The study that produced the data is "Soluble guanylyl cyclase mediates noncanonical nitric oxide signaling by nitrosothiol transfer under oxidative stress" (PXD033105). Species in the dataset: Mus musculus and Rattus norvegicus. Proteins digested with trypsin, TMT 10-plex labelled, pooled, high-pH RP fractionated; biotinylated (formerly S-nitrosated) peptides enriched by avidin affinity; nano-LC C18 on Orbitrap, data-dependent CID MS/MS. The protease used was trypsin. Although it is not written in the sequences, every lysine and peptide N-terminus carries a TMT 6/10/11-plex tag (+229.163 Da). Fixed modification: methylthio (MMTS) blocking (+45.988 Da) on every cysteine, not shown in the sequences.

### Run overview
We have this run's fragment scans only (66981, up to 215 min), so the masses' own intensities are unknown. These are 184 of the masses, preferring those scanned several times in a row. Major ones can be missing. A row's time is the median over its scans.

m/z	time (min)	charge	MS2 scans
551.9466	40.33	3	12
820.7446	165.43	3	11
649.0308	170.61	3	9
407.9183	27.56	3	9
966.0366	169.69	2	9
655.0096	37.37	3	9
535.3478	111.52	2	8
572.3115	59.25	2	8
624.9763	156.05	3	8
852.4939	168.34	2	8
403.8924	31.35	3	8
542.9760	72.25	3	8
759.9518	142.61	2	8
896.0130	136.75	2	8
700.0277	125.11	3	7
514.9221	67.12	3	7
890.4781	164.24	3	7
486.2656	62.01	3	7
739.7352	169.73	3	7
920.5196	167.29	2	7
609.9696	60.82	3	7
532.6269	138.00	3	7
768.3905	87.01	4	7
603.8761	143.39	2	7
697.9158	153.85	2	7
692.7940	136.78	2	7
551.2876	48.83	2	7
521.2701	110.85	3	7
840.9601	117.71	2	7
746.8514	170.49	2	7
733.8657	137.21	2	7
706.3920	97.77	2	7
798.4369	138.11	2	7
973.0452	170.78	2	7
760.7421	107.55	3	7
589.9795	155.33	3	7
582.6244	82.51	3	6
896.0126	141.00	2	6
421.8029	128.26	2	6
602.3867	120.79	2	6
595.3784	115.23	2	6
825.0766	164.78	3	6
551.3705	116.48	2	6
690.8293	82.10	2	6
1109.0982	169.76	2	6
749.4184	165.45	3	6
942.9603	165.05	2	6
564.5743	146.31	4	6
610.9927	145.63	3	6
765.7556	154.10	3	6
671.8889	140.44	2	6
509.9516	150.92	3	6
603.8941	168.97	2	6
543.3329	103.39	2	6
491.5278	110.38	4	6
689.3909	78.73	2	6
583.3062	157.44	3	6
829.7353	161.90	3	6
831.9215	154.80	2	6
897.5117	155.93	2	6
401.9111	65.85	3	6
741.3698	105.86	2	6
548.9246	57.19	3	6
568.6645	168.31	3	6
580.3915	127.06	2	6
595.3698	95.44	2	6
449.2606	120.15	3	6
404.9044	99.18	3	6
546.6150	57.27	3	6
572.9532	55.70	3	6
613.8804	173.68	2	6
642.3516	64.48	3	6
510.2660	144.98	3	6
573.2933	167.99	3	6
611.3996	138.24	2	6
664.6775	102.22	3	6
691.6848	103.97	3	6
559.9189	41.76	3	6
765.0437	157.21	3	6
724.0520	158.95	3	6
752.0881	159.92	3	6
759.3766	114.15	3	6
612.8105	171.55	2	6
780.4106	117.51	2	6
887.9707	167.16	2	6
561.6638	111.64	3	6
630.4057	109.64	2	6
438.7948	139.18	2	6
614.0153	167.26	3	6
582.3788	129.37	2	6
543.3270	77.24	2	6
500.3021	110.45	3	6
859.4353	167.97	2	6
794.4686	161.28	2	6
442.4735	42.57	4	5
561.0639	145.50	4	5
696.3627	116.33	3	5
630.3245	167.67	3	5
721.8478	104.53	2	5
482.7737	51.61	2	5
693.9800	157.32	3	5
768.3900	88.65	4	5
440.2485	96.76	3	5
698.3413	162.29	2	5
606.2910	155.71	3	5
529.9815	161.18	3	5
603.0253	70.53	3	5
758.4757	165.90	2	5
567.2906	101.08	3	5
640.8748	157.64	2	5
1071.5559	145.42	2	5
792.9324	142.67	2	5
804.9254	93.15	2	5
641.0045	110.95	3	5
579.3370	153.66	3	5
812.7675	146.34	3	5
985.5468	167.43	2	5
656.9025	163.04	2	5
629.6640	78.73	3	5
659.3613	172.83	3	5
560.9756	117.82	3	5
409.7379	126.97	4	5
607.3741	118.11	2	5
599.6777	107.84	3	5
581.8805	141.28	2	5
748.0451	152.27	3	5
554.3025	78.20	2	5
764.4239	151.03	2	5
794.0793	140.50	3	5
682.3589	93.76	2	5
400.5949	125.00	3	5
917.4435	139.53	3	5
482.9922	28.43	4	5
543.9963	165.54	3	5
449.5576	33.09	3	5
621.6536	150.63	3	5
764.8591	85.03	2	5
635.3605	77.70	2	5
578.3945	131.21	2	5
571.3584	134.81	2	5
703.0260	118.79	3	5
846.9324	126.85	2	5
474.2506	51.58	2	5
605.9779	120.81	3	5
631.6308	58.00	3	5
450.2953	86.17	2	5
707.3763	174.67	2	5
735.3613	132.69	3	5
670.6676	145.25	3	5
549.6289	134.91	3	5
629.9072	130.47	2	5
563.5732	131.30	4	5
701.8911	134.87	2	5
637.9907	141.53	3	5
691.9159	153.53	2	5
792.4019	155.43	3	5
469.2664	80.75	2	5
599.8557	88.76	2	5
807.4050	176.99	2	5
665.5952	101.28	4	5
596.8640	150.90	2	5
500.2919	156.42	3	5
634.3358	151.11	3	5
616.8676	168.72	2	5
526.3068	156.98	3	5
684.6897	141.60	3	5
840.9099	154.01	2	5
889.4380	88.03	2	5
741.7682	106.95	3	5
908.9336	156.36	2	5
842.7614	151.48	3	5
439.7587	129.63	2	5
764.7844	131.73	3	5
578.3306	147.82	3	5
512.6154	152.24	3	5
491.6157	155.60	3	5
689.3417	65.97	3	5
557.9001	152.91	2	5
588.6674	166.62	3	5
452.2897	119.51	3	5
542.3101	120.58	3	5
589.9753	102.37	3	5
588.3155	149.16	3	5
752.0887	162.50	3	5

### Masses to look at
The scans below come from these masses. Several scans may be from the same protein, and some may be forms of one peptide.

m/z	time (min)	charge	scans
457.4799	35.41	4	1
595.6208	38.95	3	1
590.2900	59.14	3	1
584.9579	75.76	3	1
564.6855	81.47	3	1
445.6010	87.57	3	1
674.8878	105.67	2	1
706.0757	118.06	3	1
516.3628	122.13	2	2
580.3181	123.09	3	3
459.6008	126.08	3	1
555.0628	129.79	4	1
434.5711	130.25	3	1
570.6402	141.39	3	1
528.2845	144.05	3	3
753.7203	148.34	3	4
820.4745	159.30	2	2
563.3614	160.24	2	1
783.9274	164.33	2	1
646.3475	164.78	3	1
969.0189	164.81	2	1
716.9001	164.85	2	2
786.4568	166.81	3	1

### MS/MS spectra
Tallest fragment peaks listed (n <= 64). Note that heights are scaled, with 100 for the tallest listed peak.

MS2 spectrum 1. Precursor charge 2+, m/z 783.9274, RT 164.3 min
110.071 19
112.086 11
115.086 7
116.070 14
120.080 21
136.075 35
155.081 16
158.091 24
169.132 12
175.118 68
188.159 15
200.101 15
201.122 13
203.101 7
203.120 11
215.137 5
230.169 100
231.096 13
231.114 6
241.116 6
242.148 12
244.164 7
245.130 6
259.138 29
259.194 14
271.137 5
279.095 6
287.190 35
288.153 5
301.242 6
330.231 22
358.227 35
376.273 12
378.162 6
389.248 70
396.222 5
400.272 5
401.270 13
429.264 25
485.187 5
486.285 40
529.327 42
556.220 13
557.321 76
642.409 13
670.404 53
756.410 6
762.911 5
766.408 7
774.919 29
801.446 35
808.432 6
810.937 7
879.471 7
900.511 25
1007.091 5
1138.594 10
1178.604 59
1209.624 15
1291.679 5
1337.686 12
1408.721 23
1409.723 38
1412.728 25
Ions assigned:
175.118  y1 +R
389.248  y3 +IT
766.408  y6 +VYD
1138.594  y10
1209.624  y11 +A
287.190  b1 +G
358.227  b2 +A
429.264  b3 +A
486.285  b4 +G
557.321  b5 +A
670.404  b6 +L
801.446  b7 +M
900.511  b8 +V
1178.604  b10 +YD
1291.679  b11 +I
158.091  y1-NH3
259.138  y2-NH3
259.194  a1
330.231  a2
401.270  a3
529.327  a5
642.409  a6
774.919  precursor-H2O²⁺
200.101  internal AAG
203.120  internal MV-CO
215.137  internal IT
231.114  internal MV
242.148  internal GAL
245.130  internal LM
271.137  internal AAGA
279.095  internal YD
378.162  internal VYD
112.086  immonium R-NH3
136.075  immonium Y
230.169  intact tag
Match: GAAGALMVYDITR
Confidence in the match: 99%
Runners-up: none
From: Ras-related protein Rab-14 (Rab14, P61107, Rattus norvegicus)

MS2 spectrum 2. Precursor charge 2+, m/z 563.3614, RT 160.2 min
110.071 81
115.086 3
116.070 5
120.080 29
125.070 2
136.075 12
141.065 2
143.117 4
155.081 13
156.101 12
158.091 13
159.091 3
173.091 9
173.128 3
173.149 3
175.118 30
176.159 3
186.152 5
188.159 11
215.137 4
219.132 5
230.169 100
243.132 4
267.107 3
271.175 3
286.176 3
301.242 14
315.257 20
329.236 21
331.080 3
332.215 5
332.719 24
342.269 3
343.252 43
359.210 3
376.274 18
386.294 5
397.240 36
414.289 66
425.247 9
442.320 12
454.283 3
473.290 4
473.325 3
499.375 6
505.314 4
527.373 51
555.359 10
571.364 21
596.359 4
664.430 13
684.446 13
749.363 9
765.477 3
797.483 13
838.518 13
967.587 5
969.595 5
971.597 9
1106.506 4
Ions assigned:
175.118  y1 +R
555.359  y5
797.483  y7 +IE
329.236  b1 +V
442.320  b2 +I
571.364  b3 +E
684.446  b4 +L
838.518  b6 +PG
158.091  y1-NH3
271.175  y2-NH3
425.247  y4-NH3
301.242  a1
230.169  intact tag
Match: VIELPGIR
Confidence in the match: 98%
Runners-up: none
From: ubiquitinyl hydrolase 1 (Usp11, A0A8L2QN44, Rattus norvegicus)

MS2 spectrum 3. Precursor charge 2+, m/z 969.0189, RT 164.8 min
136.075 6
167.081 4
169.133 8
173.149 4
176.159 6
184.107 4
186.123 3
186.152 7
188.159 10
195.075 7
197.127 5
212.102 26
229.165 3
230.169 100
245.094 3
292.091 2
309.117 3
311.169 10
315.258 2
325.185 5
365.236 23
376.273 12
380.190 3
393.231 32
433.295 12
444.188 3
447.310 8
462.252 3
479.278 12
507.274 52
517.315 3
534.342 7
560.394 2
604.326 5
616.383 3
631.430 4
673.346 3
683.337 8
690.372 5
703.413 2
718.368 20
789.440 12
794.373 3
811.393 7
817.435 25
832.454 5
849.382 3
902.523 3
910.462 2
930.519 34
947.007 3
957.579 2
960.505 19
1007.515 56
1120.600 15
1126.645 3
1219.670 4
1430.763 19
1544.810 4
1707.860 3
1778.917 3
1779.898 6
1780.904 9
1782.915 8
Ions assigned:
376.273  y1 +K
433.295  y2 +G
534.342  y3 +T
683.337  y4 +C
811.393  y5 +Q
910.462  y6 +V
1007.515  y7 +P
1120.600  y8 +L
1219.670  y9 +V
1430.763  y11 +PN
1544.810  y12 +N
393.231  b1 +Y
507.274  b2 +N
604.326  b3 +P
718.368  b4 +N
817.435  b5 +V
930.519  b6 +L
1126.645  b8 +PV
517.315  y3-NH3
794.373  y5-NH3
365.236  a1
479.278  a2
690.372  a4
789.440  a5
902.523  a6
960.505  precursor-NH3²⁺
169.133  internal PV-CO
184.107  internal NP-CO
197.127  internal PV
212.102  internal NP
311.169  internal PNV
325.185  internal PVQ
136.075  immonium Y
230.169  intact tag
Match: YNPNVLPVQCTGK
Confidence in the match: 99%
Runners-up: none
From: Sodium/potassium-transporting ATPase subunit beta-1 (Atp1b1, P07340, Rattus norvegicus)

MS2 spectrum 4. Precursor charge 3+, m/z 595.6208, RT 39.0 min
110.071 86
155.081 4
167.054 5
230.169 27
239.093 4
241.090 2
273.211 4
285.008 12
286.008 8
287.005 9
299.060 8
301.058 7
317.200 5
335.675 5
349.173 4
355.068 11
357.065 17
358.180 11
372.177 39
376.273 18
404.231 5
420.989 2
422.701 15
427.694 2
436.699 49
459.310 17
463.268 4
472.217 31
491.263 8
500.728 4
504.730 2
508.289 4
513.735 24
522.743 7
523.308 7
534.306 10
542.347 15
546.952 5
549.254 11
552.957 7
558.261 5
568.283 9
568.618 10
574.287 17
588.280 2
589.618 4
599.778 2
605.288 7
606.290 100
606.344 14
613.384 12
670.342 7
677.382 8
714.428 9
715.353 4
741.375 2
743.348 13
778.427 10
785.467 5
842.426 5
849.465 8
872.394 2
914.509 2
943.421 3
Ions assigned:
376.273  y1 +K
523.308  y2 +M(+15.99)
670.342  y3 +M(+15.99)
335.675  y3²⁺
741.375  y4 +A
842.426  y5 +T
317.200  b1 +S
404.231  b2 +S
491.263  b3 +S
606.290  b4 +D
743.348  b5 +H
372.177  b5²⁺
872.394  b6 +E
436.699  b6²⁺
943.421  b7 +A
472.217  b7²⁺
522.743  b8²⁺ +T
558.261  b9²⁺ +A
459.310  y2-CH4SO
606.344  y3-CH4SO
677.382  y4-CH4SO
778.427  y5-CH4SO
849.465  y6-CH4SO
588.280  b4-H2O
427.694  b6-H2O²⁺
513.735  b8-H2O²⁺
549.254  b9-H2O²⁺
463.268  a3
715.353  a5
574.287  precursor-CH4SO³⁺
589.618  precursor-H2O³⁺
110.071  immonium H
230.169  intact tag
Match: SSSDHEATAM(+15.99)M(+15.99)K
Confidence in the match: 99%
Runners-up: none
From: Outer mitochondrial transmembrane helix translocase (Atad1, Q505J9, Rattus norvegicus)

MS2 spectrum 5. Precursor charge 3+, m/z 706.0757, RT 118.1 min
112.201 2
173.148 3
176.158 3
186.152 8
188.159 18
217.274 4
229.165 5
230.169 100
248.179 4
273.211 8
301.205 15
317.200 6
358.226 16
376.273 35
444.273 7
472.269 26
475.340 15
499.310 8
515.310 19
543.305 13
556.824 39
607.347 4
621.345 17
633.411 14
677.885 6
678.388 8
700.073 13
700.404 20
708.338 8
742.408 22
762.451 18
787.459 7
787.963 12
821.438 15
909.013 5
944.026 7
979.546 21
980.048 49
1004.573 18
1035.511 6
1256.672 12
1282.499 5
Ions assigned:
376.273  y1 +K
475.340  y2 +V
633.411  y4 +SA
762.451  y5 +E
1004.573  y7 +EI
787.459  y10²⁺ +PKD
301.205  b1 +A
358.226  b2 +G
472.269  b3 +N
543.305  b4 +A
499.310  b6²⁺ +PK
556.824  b7²⁺ +D
621.345  b8²⁺ +E
677.885  b9²⁺ +I
742.408  b10²⁺ +E
821.438  b12²⁺ +SA
273.211  a1
444.273  a3
515.310  a4
700.073  precursor-H2O³⁺
700.404  precursor-NH3³⁺
230.169  intact tag
678.388  b9²⁺ isotope
787.963  y10²⁺ isotope
Match: AGNAPKDEIESAVK
Confidence in the match: 99%
Runners-up: none
From: Tryptophan--tRNA ligase, cytoplasmic (Wars1, Q6P7B0, Rattus norvegicus)

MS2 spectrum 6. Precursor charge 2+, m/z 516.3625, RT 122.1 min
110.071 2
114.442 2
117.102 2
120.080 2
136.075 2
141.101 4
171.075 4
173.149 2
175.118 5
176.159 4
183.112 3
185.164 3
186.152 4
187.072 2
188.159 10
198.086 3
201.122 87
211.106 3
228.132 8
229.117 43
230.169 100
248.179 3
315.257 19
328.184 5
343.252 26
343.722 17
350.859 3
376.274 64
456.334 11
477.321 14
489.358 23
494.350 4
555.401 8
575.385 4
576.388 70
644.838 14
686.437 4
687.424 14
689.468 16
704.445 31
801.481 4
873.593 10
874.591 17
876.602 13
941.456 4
Ions assigned: none
Match: unassigned

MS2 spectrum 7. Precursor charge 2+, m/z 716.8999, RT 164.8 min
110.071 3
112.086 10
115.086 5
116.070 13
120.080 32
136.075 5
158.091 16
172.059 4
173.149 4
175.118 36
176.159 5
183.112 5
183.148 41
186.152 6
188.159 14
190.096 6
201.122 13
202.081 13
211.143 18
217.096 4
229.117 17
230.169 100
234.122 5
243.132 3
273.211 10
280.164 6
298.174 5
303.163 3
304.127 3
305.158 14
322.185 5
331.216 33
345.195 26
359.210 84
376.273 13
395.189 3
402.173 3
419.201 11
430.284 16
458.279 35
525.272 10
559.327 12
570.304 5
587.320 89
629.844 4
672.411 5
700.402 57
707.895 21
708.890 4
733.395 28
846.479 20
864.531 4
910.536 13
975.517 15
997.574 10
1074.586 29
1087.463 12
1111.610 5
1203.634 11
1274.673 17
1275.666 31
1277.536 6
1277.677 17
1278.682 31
Ions assigned:
175.118  y1 +R
322.185  y2 +F
733.395  y6
846.479  y7 +L
975.517  y8 +E
1074.586  y9 +V
359.210  b1 +E
458.279  b2 +V
587.320  b3 +E
700.402  b4 +L
910.536  b6 +PL
997.574  b7 +S
1111.610  b8 +N
158.091  y1-NH3
305.158  y2-NH3
419.201  y3-NH3
331.216  a1
430.284  a2
559.327  a3
672.411  a4
707.895  precursor-H2O²⁺
183.112  internal LS-H2O
183.148  internal LP-CO
201.122  internal LS
202.081  internal SN
211.143  internal LP
229.117  internal VE
243.132  internal EL
280.164  internal PLS-H2O
298.174  internal PLS
112.086  immonium R-NH3
120.080  immonium F
230.169  intact tag
Match: EVELPLSNFR
Confidence in the match: 99%
Runners-up: none
From: E3 ubiquitin-protein ligase (Hectd1, D3ZLS5, Rattus norvegicus)

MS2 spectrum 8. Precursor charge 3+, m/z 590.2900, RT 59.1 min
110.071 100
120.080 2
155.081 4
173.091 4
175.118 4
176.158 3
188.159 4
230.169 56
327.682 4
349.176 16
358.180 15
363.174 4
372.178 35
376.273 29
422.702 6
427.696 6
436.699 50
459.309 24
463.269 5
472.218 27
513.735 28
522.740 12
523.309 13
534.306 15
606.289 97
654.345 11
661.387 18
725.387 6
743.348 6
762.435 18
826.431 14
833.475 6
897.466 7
Compared with scan 4, the neutral mass is about 15.99 Da lighter. Shared peaks include scan 4's b4, b5, b5²⁺, b6²⁺, b7²⁺, b8²⁺, y1 and y2. Shifted by that mass: that scan's y3 to 654.345, y4 to 725.387, y5 to 826.431.
Ions assigned:
376.273  y1 +K
523.309  y2 +M(+15.99)
654.345  y3 +M
725.387  y4 +A
826.431  y5 +T
897.466  y6 +A
606.289  b4
743.348  b5 +H
372.178  b5²⁺
436.699  b6²⁺ +E
472.218  b7²⁺ +A
522.740  b8²⁺ +T
459.309  y2-CH4SO
661.387  y4-CH4SO
762.435  y5-CH4SO
833.475  y6-CH4SO
363.174  b5-H2O²⁺
427.696  b6-H2O²⁺
513.735  b8-H2O²⁺
463.269  a3
155.081  internal AT-H2O
173.091  internal AT
110.071  immonium H
230.169  intact tag
Match: SSSDHEATAMM(+15.99)K
Confidence in the match: 98%
Runners-up: none
From: Outer mitochondrial transmembrane helix translocase (Atad1, Q505J9, Rattus norvegicus)

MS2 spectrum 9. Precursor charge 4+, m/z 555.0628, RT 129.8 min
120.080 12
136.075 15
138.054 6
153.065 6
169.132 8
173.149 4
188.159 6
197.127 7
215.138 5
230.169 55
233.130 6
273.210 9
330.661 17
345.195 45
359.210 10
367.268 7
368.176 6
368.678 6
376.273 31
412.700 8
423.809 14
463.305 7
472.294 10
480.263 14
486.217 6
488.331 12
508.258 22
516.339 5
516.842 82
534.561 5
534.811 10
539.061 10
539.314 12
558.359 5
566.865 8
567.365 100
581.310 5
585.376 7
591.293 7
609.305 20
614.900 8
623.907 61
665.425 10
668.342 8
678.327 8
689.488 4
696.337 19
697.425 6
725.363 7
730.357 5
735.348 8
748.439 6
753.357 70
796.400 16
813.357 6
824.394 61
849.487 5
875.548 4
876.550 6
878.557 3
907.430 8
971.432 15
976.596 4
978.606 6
Ions assigned:
376.273  y1 +K
367.268  y2²⁺ +K
423.809  y3²⁺ +L
488.331  y4²⁺ +E
516.842  y5²⁺ +G
567.365  y6²⁺ +T
623.907  y7²⁺ +L
697.425  y8²⁺ +M(+15.99)
345.195  b1 +D
508.258  b2 +Y
609.305  b3 +T
696.337  b4 +S
753.357  b5 +G
824.394  b6 +A
971.432  b7 +M(+15.99)
558.359  y6-H2O²⁺
614.900  y7-H2O²⁺
665.425  y8-CH4SO²⁺
591.293  b3-H2O
678.327  b4-H2O
735.348  b5-H2O
907.430  b7-CH4SO
480.263  a2
581.310  a3
668.342  a4
725.363  a5
796.400  a6
539.061  precursor-CH4SO⁴⁺
197.127  internal LT-H2O
215.138  internal LT
136.075  immonium Y
230.169  intact tag
539.314  precursor-CH4SO⁴⁺ isotope
Match: DYTSGAM(+15.99)LTGELKK
Confidence in the match: 99%
Runners-up: none
From: Tryptophan--tRNA ligase, cytoplasmic (Wars1, Q6P7B0, Rattus norvegicus)

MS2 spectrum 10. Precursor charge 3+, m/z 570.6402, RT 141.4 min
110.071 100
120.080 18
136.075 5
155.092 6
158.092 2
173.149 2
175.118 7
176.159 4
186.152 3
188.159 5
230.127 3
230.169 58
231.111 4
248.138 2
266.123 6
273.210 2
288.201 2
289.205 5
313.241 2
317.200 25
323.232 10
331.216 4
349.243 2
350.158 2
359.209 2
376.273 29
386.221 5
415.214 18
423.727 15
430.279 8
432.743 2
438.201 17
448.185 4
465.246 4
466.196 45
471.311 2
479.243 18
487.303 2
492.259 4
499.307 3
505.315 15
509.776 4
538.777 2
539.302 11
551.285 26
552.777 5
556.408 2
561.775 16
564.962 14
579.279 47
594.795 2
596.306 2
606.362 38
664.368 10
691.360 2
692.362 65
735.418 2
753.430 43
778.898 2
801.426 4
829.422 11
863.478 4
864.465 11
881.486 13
Ions assigned:
376.273  y1 +K
505.315  y2 +E
606.362  y3 +T
753.430  y4 +F
881.486  y5 +Q
509.776  y6²⁺ +H
317.200  b1 +S
466.196  b2 +C
579.279  b3 +L
692.362  b4 +L
829.422  b5 +H
415.214  b5²⁺
479.243  b6²⁺ +Q
552.777  b7²⁺ +F
487.303  y2-H2O
735.418  y4-H2O
863.478  y5-H2O
864.465  y5-NH3
448.185  b2-H2O
289.205  a1
438.201  a2
551.285  a3
664.368  a4
801.426  a5
564.962  precursor-NH3³⁺
266.123  internal HQ
110.071  immonium H
120.080  immonium F
230.169  intact tag
Match: SCLLHQFTEK
Confidence in the match: 99%
Runners-up: none
From: Ras-related protein Rab-14 (Rab14, P61107, Rattus norvegicus)

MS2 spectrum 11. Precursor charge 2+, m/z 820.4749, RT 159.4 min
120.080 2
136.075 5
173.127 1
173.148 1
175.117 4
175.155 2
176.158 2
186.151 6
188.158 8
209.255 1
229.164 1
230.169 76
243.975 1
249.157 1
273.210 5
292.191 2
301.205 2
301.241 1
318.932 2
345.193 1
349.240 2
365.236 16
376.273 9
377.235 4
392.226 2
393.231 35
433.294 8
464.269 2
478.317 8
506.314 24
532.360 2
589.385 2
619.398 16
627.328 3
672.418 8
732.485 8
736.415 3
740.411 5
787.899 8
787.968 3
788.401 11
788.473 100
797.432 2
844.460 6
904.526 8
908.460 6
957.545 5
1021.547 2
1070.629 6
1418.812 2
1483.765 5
Ions assigned:
376.273  y1 +K
433.294  y2 +G
532.360  y3 +V
589.385  y4 +G
736.415  y5 +M(+15.99)
908.460  y7 +GD
1021.547  y8 +I
393.231  b1 +Y
506.314  b2 +I
619.398  b3 +I
732.485  b4 +I
904.526  b6 +GD
672.418  y5-CH4SO
957.545  y8-CH4SO
1070.629  y9-CH4SO
365.236  a1
478.317  a2
788.473  precursor-CH4SO²⁺
136.075  immonium Y
230.169  intact tag
Match: YIIIGDM(+15.99)GVGK
Confidence in the match: 99%
Runners-up: none
From: Ras-related protein Rab-14 (Rab14, P61107, Rattus norvegicus)

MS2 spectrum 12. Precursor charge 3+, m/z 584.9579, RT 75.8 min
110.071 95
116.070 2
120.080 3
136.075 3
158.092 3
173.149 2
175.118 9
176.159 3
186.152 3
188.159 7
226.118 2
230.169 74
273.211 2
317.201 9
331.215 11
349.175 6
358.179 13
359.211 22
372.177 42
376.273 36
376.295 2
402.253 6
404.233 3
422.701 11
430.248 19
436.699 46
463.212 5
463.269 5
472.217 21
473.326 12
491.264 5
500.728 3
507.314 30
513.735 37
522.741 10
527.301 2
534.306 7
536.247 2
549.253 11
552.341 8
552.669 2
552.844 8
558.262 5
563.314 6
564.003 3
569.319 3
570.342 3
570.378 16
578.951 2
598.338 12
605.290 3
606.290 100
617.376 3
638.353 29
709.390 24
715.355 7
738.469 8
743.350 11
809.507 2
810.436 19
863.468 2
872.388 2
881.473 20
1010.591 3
Relative to scan 8, the neutral mass is about 16.00 Da lighter. The peaks in common include scan 8's b4, b5, b5²⁺, b6²⁺, b7²⁺, b8²⁺ and y1. Shifted by that mass: that scan's y2 to 507.314, y3 to 638.353, y4 to 709.390, y5 to 810.436, y6 to 881.473.
Ions assigned:
376.273  y1 +K
507.314  y2 +M
638.353  y3 +M
709.390  y4 +A
810.436  y5 +T
881.473  y6 +A
317.201  b1 +S
404.233  b2 +S
491.264  b3 +S
606.290  b4 +D
743.350  b5 +H
372.177  b5²⁺
872.388  b6 +E
436.699  b6²⁺
472.217  b7²⁺ +A
522.741  b8²⁺ +T
558.262  b9²⁺ +A
863.468  y6-H2O
463.212  b7-H2O²⁺
513.735  b8-H2O²⁺
549.253  b9-H2O²⁺
463.269  a3
715.355  a5
578.951  precursor-H2O³⁺
110.071  immonium H
230.169  intact tag
Match: SSSDHEATAMMK
Confidence in the match: 99%
Runners-up: none
From: Outer mitochondrial transmembrane helix translocase (Atad1, Q505J9, Rattus norvegicus)

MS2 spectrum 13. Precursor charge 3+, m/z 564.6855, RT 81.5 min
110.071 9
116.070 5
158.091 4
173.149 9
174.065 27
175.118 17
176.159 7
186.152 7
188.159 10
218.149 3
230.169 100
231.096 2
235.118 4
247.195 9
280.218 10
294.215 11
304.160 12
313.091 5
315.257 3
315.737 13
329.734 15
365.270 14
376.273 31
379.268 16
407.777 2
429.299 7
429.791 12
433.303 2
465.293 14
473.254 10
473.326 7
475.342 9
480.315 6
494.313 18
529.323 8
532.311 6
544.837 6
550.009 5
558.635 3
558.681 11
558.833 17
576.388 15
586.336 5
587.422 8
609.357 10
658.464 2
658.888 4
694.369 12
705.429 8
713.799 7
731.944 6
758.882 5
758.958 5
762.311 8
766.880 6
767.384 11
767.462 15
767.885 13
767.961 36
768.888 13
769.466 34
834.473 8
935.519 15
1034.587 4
Ions assigned:
376.273  y1 +K
475.342  y2 +V
576.388  y3 +T
705.429  y4 +E
834.473  y5 +E
935.519  y6 +T
1034.587  y7 +V
587.422  b1 +K
294.215  b1²⁺
658.464  b2 +A
329.734  b2²⁺
379.268  b3²⁺ +V
429.791  b4²⁺ +T
494.313  b5²⁺ +E
558.833  b6²⁺ +E
609.357  b7²⁺ +T
658.888  b8²⁺ +V
558.681  precursor-H2O³⁺
230.169  intact tag
Match: KAVTEETVK
Confidence in the match: 99%
Runners-up: none
From: Tryptophan--tRNA ligase, cytoplasmic (Wars1, Q6P7B0, Rattus norvegicus)

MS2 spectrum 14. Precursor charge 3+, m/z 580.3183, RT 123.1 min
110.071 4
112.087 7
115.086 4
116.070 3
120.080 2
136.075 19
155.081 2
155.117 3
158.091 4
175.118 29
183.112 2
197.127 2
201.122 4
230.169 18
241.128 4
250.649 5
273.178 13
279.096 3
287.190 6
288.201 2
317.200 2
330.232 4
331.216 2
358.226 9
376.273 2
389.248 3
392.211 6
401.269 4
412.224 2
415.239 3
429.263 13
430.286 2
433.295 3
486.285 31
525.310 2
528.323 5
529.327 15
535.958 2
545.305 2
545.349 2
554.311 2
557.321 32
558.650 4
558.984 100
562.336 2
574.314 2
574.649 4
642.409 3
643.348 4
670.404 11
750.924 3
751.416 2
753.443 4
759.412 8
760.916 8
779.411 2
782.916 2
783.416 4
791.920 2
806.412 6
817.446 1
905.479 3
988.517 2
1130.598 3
Relative to scan 1, this peptide measures about 172.09 Da heavier. The peaks in common include scan 1's b1, b2, b3, b4, b5, b6 and y1.
Ions assigned:
175.118  y1 +R
331.216  y2 +R
545.349  y4 +IT
273.178  y4²⁺
412.224  y6²⁺ +YD
287.190  b1 +G
358.226  b2 +A
429.263  b3 +A
486.285  b4 +G
557.321  b5 +A
670.404  b6 +L
817.446  b7 +M(+15.99)
782.916  b13²⁺
158.091  y1-NH3
415.239  y3-NH3
528.323  y4-NH3
643.348  y5-NH3
806.412  y6-NH3
905.479  y7-NH3
753.443  b7-CH4SO
1130.598  b10-CH4SO
330.232  a2
401.269  a3
529.327  a5
642.409  a6
558.984  precursor-CH4SO³⁺
574.314  precursor-H2O³⁺
279.096  internal YD
112.087  immonium R-NH3
136.075  immonium Y
230.169  intact tag
Match: GAAGALM(+15.99)VYDITRR
Confidence in the match: 99%
Runners-up: none
From: Ras-related protein Rab-14 (Rab14, P61107, Rattus norvegicus)

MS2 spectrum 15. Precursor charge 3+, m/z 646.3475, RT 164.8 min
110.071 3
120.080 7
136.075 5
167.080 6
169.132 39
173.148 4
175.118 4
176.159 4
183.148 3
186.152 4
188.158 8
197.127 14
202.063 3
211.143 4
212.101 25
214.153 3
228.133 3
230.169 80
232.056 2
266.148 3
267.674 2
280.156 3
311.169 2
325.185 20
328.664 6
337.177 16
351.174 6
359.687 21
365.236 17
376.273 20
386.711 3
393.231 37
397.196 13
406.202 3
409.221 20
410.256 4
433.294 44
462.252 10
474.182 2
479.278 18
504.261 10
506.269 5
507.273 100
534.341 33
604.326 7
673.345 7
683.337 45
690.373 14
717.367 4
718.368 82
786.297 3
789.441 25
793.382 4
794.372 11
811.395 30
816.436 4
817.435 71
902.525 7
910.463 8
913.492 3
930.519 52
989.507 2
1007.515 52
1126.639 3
Same neutral mass as scan 3, at another charge and at about the same time. Recurring here: that scan's b8, y1, y2, y3, y4, y5, y6 and y7.
Ions assigned:
376.273  y1 +K
433.294  y2 +G
534.341  y3 +T
267.674  y3²⁺
683.337  y4 +C
811.395  y5 +Q
406.202  y5²⁺
910.463  y6 +V
1007.515  y7 +P
504.261  y7²⁺
393.231  b1 +Y
507.273  b2 +N
604.326  b3 +P
718.368  b4 +N
817.435  b5 +V
930.519  b6 +L
1126.639  b8 +PV
793.382  y5-H2O
794.372  y5-NH3
397.196  y5-H2O²⁺
989.507  y7-H2O
913.492  b6-NH3
365.236  a1
479.278  a2
690.373  a4
789.441  a5
902.525  a6
169.132  internal PV-CO
183.148  internal LP-CO
197.127  internal PV
211.143  internal LP
212.101  internal NP
228.133  internal VQ
311.169  internal PNV
325.185  internal PVQ
474.182  internal PVQC
136.075  immonium Y
230.169  intact tag
Match: YNPNVLPVQCTGK
Confidence in the match: 99%
Runners-up: none
From: Sodium/potassium-transporting ATPase subunit beta-1 (Atp1b1, P07340, Rattus norvegicus)

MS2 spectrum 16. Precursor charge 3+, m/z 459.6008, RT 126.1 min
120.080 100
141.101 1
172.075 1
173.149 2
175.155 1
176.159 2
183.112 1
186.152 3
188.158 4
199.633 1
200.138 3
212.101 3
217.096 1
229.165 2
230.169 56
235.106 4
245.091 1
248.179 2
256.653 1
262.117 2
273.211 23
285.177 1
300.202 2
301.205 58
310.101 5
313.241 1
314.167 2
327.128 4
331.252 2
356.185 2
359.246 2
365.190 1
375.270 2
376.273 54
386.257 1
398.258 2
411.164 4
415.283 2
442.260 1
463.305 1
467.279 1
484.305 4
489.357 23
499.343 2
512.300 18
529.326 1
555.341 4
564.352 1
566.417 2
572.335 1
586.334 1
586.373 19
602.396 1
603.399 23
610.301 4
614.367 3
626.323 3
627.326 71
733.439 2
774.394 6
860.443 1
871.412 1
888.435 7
Ions assigned:
376.273  y1 +K
489.357  y2 +L
603.399  y3 +N
301.205  b1 +A
398.258  b2 +P
512.300  b3 +N
627.326  b4 +D
774.394  b5 +F
888.435  b6 +N
359.246  y1-NH3
586.373  y3-NH3
733.439  y4-NH3
610.301  b4-NH3
871.412  b6-NH3
273.211  a1
484.305  a3
860.443  a6
212.101  internal PN
262.117  internal FN
327.128  internal PND
120.080  immonium F
230.169  intact tag
Match: APNDFNLK
Confidence in the match: 99%
Runners-up: none
From: Glycogen phosphorylase, muscle form (Pygm, Q9WUB3, Mus musculus)

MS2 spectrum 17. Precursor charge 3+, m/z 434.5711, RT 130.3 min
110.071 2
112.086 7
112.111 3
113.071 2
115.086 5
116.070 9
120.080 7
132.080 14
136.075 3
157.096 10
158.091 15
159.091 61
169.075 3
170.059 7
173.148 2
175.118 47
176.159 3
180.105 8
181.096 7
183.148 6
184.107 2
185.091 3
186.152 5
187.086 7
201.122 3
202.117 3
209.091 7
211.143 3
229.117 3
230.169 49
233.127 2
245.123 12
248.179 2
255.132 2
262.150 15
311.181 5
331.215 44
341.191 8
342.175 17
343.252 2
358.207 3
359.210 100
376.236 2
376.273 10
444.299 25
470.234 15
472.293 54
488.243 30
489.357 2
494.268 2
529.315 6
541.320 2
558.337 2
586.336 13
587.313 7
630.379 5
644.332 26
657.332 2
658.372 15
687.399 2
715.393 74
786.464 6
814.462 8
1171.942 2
Ions assigned:
175.118  y1 +R
262.150  y2 +S
180.105  y3²⁺ +P
488.243  y4 +E
587.313  y5 +V
644.332  y6 +G
359.210  b1 +E
472.293  b2 +I
658.372  b3 +W
715.393  b4 +G
814.462  b5 +V
158.091  y1-NH3
245.123  y2-NH3
341.191  y3-H2O
342.175  y3-NH3
470.234  y4-H2O
331.215  a1
444.299  a2
630.379  a3
687.399  a4
786.464  a5
157.096  internal GV
185.091  internal PS
201.122  internal VE-CO
229.117  internal VE
112.086  immonium R-NH3
159.091  immonium W
230.169  intact tag
Match: EIWGVEPSR
Confidence in the match: 99%
Runners-up: none
From: Glycogen phosphorylase, muscle form (Pygm, Q9WUB3, Mus musculus)

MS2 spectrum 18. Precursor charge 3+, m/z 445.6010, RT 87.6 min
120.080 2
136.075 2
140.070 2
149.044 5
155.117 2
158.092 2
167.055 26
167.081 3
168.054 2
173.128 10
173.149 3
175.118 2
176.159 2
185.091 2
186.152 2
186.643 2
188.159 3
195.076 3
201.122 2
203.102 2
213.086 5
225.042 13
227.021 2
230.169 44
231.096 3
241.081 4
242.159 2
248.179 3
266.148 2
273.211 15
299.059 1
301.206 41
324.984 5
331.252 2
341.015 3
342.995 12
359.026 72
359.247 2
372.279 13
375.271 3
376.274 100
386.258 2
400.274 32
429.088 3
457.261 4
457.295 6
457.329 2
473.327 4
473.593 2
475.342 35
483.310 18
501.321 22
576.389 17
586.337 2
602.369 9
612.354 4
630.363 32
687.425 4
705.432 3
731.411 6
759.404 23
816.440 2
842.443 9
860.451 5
Relative to scan 13, the neutral mass is about 357.25 Da lighter. Recurring here: that scan's y1, y2, y3 and y4. Moved by the same mass: that scan's b2 to 301.206 (b1 here).
Ions assigned:
376.274  y1 +K
475.342  y2 +V
576.389  y3 +T
705.432  y4 +E
301.206  b1 +A
400.274  b2 +V
501.321  b3 +T
630.363  b4 +E
759.404  b5 +E
860.451  b6 +T
359.247  y1-NH3
457.329  y2-H2O
687.425  y4-H2O
483.310  b3-H2O
612.354  b4-H2O
842.443  b6-H2O
273.211  a1
372.279  a2
473.327  a3
602.369  a4
731.411  a5
173.128  internal VT-CO
201.122  internal VT
203.102  internal TE-CO
213.086  internal TE-H2O
231.096  internal TE
230.169  intact tag
Match: AVTEETVK
Confidence in the match: 99%
Runners-up: none
From: Tryptophan--tRNA ligase, cytoplasmic (Wars1, Q6P7B0, Rattus norvegicus)

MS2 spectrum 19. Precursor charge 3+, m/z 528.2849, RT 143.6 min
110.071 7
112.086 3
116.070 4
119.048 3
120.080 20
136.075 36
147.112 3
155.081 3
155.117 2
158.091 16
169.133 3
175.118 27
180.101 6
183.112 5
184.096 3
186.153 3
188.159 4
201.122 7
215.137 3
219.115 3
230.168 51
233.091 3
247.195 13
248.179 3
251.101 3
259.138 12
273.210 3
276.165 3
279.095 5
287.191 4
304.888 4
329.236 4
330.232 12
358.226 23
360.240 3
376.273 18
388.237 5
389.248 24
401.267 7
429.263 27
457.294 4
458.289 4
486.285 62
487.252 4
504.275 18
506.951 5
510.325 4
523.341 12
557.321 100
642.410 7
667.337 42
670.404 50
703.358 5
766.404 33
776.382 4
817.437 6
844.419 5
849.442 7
Compared with scan 1, this peptide measures about 15.99 Da heavier. Shared peaks include scan 1's b2, b3, b4, b5, b6, y1, y3 and y6. Shifted by that mass: scan 1's b7 to 817.437.
Ions assigned:
175.118  y1 +R
276.165  y2 +T
389.248  y3 +I
504.275  y4 +D
667.337  y5 +Y
766.404  y6 +V
287.191  b1 +G
358.226  b2 +A
429.263  b3 +A
486.285  b4 +G
557.321  b5 +A
670.404  b6 +L
817.437  b7 +M(+15.99)
158.091  y1-NH3
259.138  y2-NH3
487.252  y4-NH3
849.442  y7-CH4SO
330.232  a2
401.267  a3
458.289  a4
642.410  a6
506.951  precursor-CH4SO³⁺
215.137  internal IT
251.101  internal YD-CO
279.095  internal YD
112.086  immonium R-NH3
136.075  immonium Y
230.168  intact tag
Match: GAAGALM(+15.99)VYDITR
Confidence in the match: 99%
Runners-up: none
From: Ras-related protein Rab-14 (Rab14, P61107, Rattus norvegicus)

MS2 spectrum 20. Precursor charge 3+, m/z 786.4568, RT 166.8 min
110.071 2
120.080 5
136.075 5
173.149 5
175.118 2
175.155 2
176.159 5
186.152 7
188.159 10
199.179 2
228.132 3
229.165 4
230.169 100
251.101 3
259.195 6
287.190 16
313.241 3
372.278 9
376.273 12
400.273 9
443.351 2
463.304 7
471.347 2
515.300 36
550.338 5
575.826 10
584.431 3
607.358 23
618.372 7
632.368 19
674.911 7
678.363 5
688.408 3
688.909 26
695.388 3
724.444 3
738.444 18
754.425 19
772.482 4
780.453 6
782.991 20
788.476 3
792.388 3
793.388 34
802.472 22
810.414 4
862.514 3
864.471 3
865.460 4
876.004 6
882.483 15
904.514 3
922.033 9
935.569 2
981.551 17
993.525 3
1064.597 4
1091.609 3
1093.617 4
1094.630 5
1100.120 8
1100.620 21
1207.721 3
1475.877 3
Ions assigned:
376.273  y1 +K
463.304  y2 +S
550.338  y3 +S
607.358  y4 +G
754.425  y5 +F
882.483  y6 +Q
981.551  y7 +V
1094.630  y8 +I
1207.721  y9 +L
782.991  y10²⁺ +K
922.033  y12²⁺ +YD
287.190  b1 +G
400.273  b2 +I
515.300  b3 +D
678.363  b4 +Y
793.388  b5 +D
575.826  b6²⁺ +K
632.368  b7²⁺ +L
688.909  b8²⁺ +I
1475.877  b9 +V
738.444  b9²⁺
802.472  b10²⁺ +Q
876.004  b11²⁺ +F
904.514  b12²⁺ +G
864.471  y6-H2O
865.460  y6-NH3
259.195  a1
372.278  a2
780.453  precursor-H2O³⁺
228.132  internal VQ
443.351  internal KL-CO
471.347  internal KL
584.431  internal KLI
120.080  immonium F
136.075  immonium Y
230.169  intact tag
Match: GIDYDKLIVQFGSSK
Confidence in the match: 99%
Runners-up: none
From: Tryptophan--tRNA ligase, cytoplasmic (Wars1, Q6P7B0, Rattus norvegicus)

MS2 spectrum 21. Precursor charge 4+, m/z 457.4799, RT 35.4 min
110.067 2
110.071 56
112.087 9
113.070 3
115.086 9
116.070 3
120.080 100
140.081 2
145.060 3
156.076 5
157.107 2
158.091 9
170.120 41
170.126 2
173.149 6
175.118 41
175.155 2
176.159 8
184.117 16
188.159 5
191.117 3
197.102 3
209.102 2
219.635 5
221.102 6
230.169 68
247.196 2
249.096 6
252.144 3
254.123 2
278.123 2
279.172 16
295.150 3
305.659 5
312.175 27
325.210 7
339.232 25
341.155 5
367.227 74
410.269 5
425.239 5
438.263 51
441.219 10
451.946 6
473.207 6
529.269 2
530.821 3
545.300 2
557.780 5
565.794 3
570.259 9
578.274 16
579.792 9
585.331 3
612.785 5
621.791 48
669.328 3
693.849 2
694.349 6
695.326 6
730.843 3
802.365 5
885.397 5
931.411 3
Ions assigned:
175.118  y1 +R
312.175  y2 +H
441.219  y3 +E
570.259  y4 +E
669.328  y5 +V
885.397  y7 +DT
578.274  y10²⁺ +GGR
621.791  y11²⁺ +S
695.326  y12²⁺ +F
730.843  y13²⁺ +A
367.227  b1 +H
184.117  b1²⁺
438.263  b2 +A
219.635  b2²⁺
585.331  b3 +F
529.269  b8²⁺
579.792  b9²⁺ +T
693.849  b11²⁺ +VE
157.107  y1-H2O
158.091  y1-NH3
295.150  y2-NH3
612.785  y11-H2O²⁺
339.232  a1
410.269  a2
145.060  internal SG
110.071  immonium H
112.087  immonium R-NH3
120.080  immonium F
230.169  intact tag
Match: HAFSGGRDTVEEHR
Confidence in the match: 99%
Runners-up: none
From: Tryptophan--tRNA ligase, cytoplasmic (Wars1, Q6P7B0, Rattus norvegicus)

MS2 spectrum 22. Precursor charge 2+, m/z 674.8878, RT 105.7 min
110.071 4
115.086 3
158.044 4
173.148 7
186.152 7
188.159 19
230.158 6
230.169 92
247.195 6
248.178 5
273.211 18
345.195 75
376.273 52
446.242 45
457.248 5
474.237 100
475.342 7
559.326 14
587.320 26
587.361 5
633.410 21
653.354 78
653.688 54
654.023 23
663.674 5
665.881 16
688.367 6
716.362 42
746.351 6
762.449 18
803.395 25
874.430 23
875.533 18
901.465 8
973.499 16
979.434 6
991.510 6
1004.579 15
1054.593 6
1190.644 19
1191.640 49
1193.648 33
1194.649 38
Compared with scan 5, the neutral mass is about 767.44 Da lighter. Shared peaks include that scan's y1, y2, y4, y5 and y7.
Ions assigned:
376.273  y1 +K
475.342  y2 +V
633.410  y4 +SA
762.449  y5 +E
875.533  y6 +I
1004.579  y7 +E
345.195  b1 +D
474.237  b2 +E
587.320  b3 +I
716.362  b4 +E
803.395  b5 +S
874.430  b6 +A
973.499  b7 +V
446.242  a2
559.326  a3
688.367  a4
665.881  precursor-H2O²⁺
230.169  intact tag
Match: DEIESAVK
Confidence in the match: 99%
Runners-up: none
From: Tryptophan--tRNA ligase, cytoplasmic (Wars1, Q6P7B0, Rattus norvegicus)

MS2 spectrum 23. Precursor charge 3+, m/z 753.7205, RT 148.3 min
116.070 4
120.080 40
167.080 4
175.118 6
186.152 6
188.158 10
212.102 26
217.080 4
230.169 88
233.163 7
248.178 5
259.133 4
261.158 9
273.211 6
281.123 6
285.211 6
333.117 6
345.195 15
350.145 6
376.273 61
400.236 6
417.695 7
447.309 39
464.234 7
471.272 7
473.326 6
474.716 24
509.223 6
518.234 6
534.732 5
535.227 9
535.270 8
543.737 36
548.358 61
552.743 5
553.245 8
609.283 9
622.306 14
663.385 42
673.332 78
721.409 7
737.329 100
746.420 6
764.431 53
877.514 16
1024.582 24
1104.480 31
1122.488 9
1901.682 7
Ions assigned:
376.273  y1 +K
447.309  y2 +A
548.358  y3 +T
663.385  y4 +D
764.431  y5 +T
877.514  y6 +L
1024.582  y7 +F
464.234  b2 +M(+15.99)S
535.270  b3 +A
622.306  b4 +S
737.329  b5 +D
1122.488  b9
746.420  y5-H2O
400.236  b2-CH4SO
471.272  b3-CH4SO
673.332  b5-CH4SO
1104.480  b9-H2O
212.102  internal PN
217.080  internal TD
233.163  internal IF-CO
261.158  internal IF
120.080  immonium F
230.169  intact tag
Match: M(+15.99)SASDPNSSIFLTDTAK
Confidence in the match: 99%
Runners-up: none
From: Tryptophan--tRNA ligase, cytoplasmic (Wars1, Q6P7B0, Rattus norvegicus)

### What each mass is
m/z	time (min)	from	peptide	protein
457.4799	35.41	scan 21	HAFSGGRDTVEEHR	Wars1
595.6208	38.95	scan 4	SSSDHEATAM(+15.99)M(+15.99)K	Atad1
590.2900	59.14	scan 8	SSSDHEATAMM(+15.99)K	Atad1
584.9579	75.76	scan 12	SSSDHEATAMMK	Atad1
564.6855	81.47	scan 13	KAVTEETVK	Wars1
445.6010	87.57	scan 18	AVTEETVK	Wars1
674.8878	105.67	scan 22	DEIESAVK	Wars1
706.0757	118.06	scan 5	AGNAPKDEIESAVK	Wars1
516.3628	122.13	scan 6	no label	-
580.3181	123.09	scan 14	GAAGALM(+15.99)VYDITRR	Rab14
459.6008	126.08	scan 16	APNDFNLK	Pygm
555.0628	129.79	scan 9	DYTSGAM(+15.99)LTGELKK	Wars1
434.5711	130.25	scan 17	EIWGVEPSR	Pygm
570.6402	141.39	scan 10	SCLLHQFTEK	Rab14
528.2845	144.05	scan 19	GAAGALM(+15.99)VYDITR	Rab14
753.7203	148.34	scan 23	M(+15.99)SASDPNSSIFLTDTAK	Wars1
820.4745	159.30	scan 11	YIIIGDM(+15.99)GVGK	Rab14
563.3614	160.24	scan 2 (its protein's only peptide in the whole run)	VIELPGIR	Usp11 (rests on one peptide)
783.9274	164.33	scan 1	GAAGALMVYDITR	Rab14
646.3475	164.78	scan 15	YNPNVLPVQCTGK	Atp1b1
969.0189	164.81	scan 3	YNPNVLPVQCTGK	Atp1b1
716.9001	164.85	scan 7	EVELPLSNFR	Hectd1
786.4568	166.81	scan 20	GIDYDKLIVQFGSSK	Wars1

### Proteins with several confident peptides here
- Scans 1, 10, 11, 14 and 19: 4 peptides of Ras-related protein Rab-14 (Rab14, P61107, Rattus norvegicus). These scans cover residues 14-34 and 83-96 of its 215 residues.
- Scans 5, 9, 13, 18, 20, 21, 22 and 23: 8 peptides of Tryptophan--tRNA ligase, cytoplasmic (Wars1, Q6P7B0, Rattus norvegicus). These scans cover residues 32-45, 101-115, 354-370, 379-392, 423-436 and 454-462 of its 481 residues.
- Scans 16 and 17: 2 peptides of Glycogen phosphorylase, muscle form (Pygm, Q9WUB3, Mus musculus). These scans cover residues 249-256 and 824-832 of its 842 residues.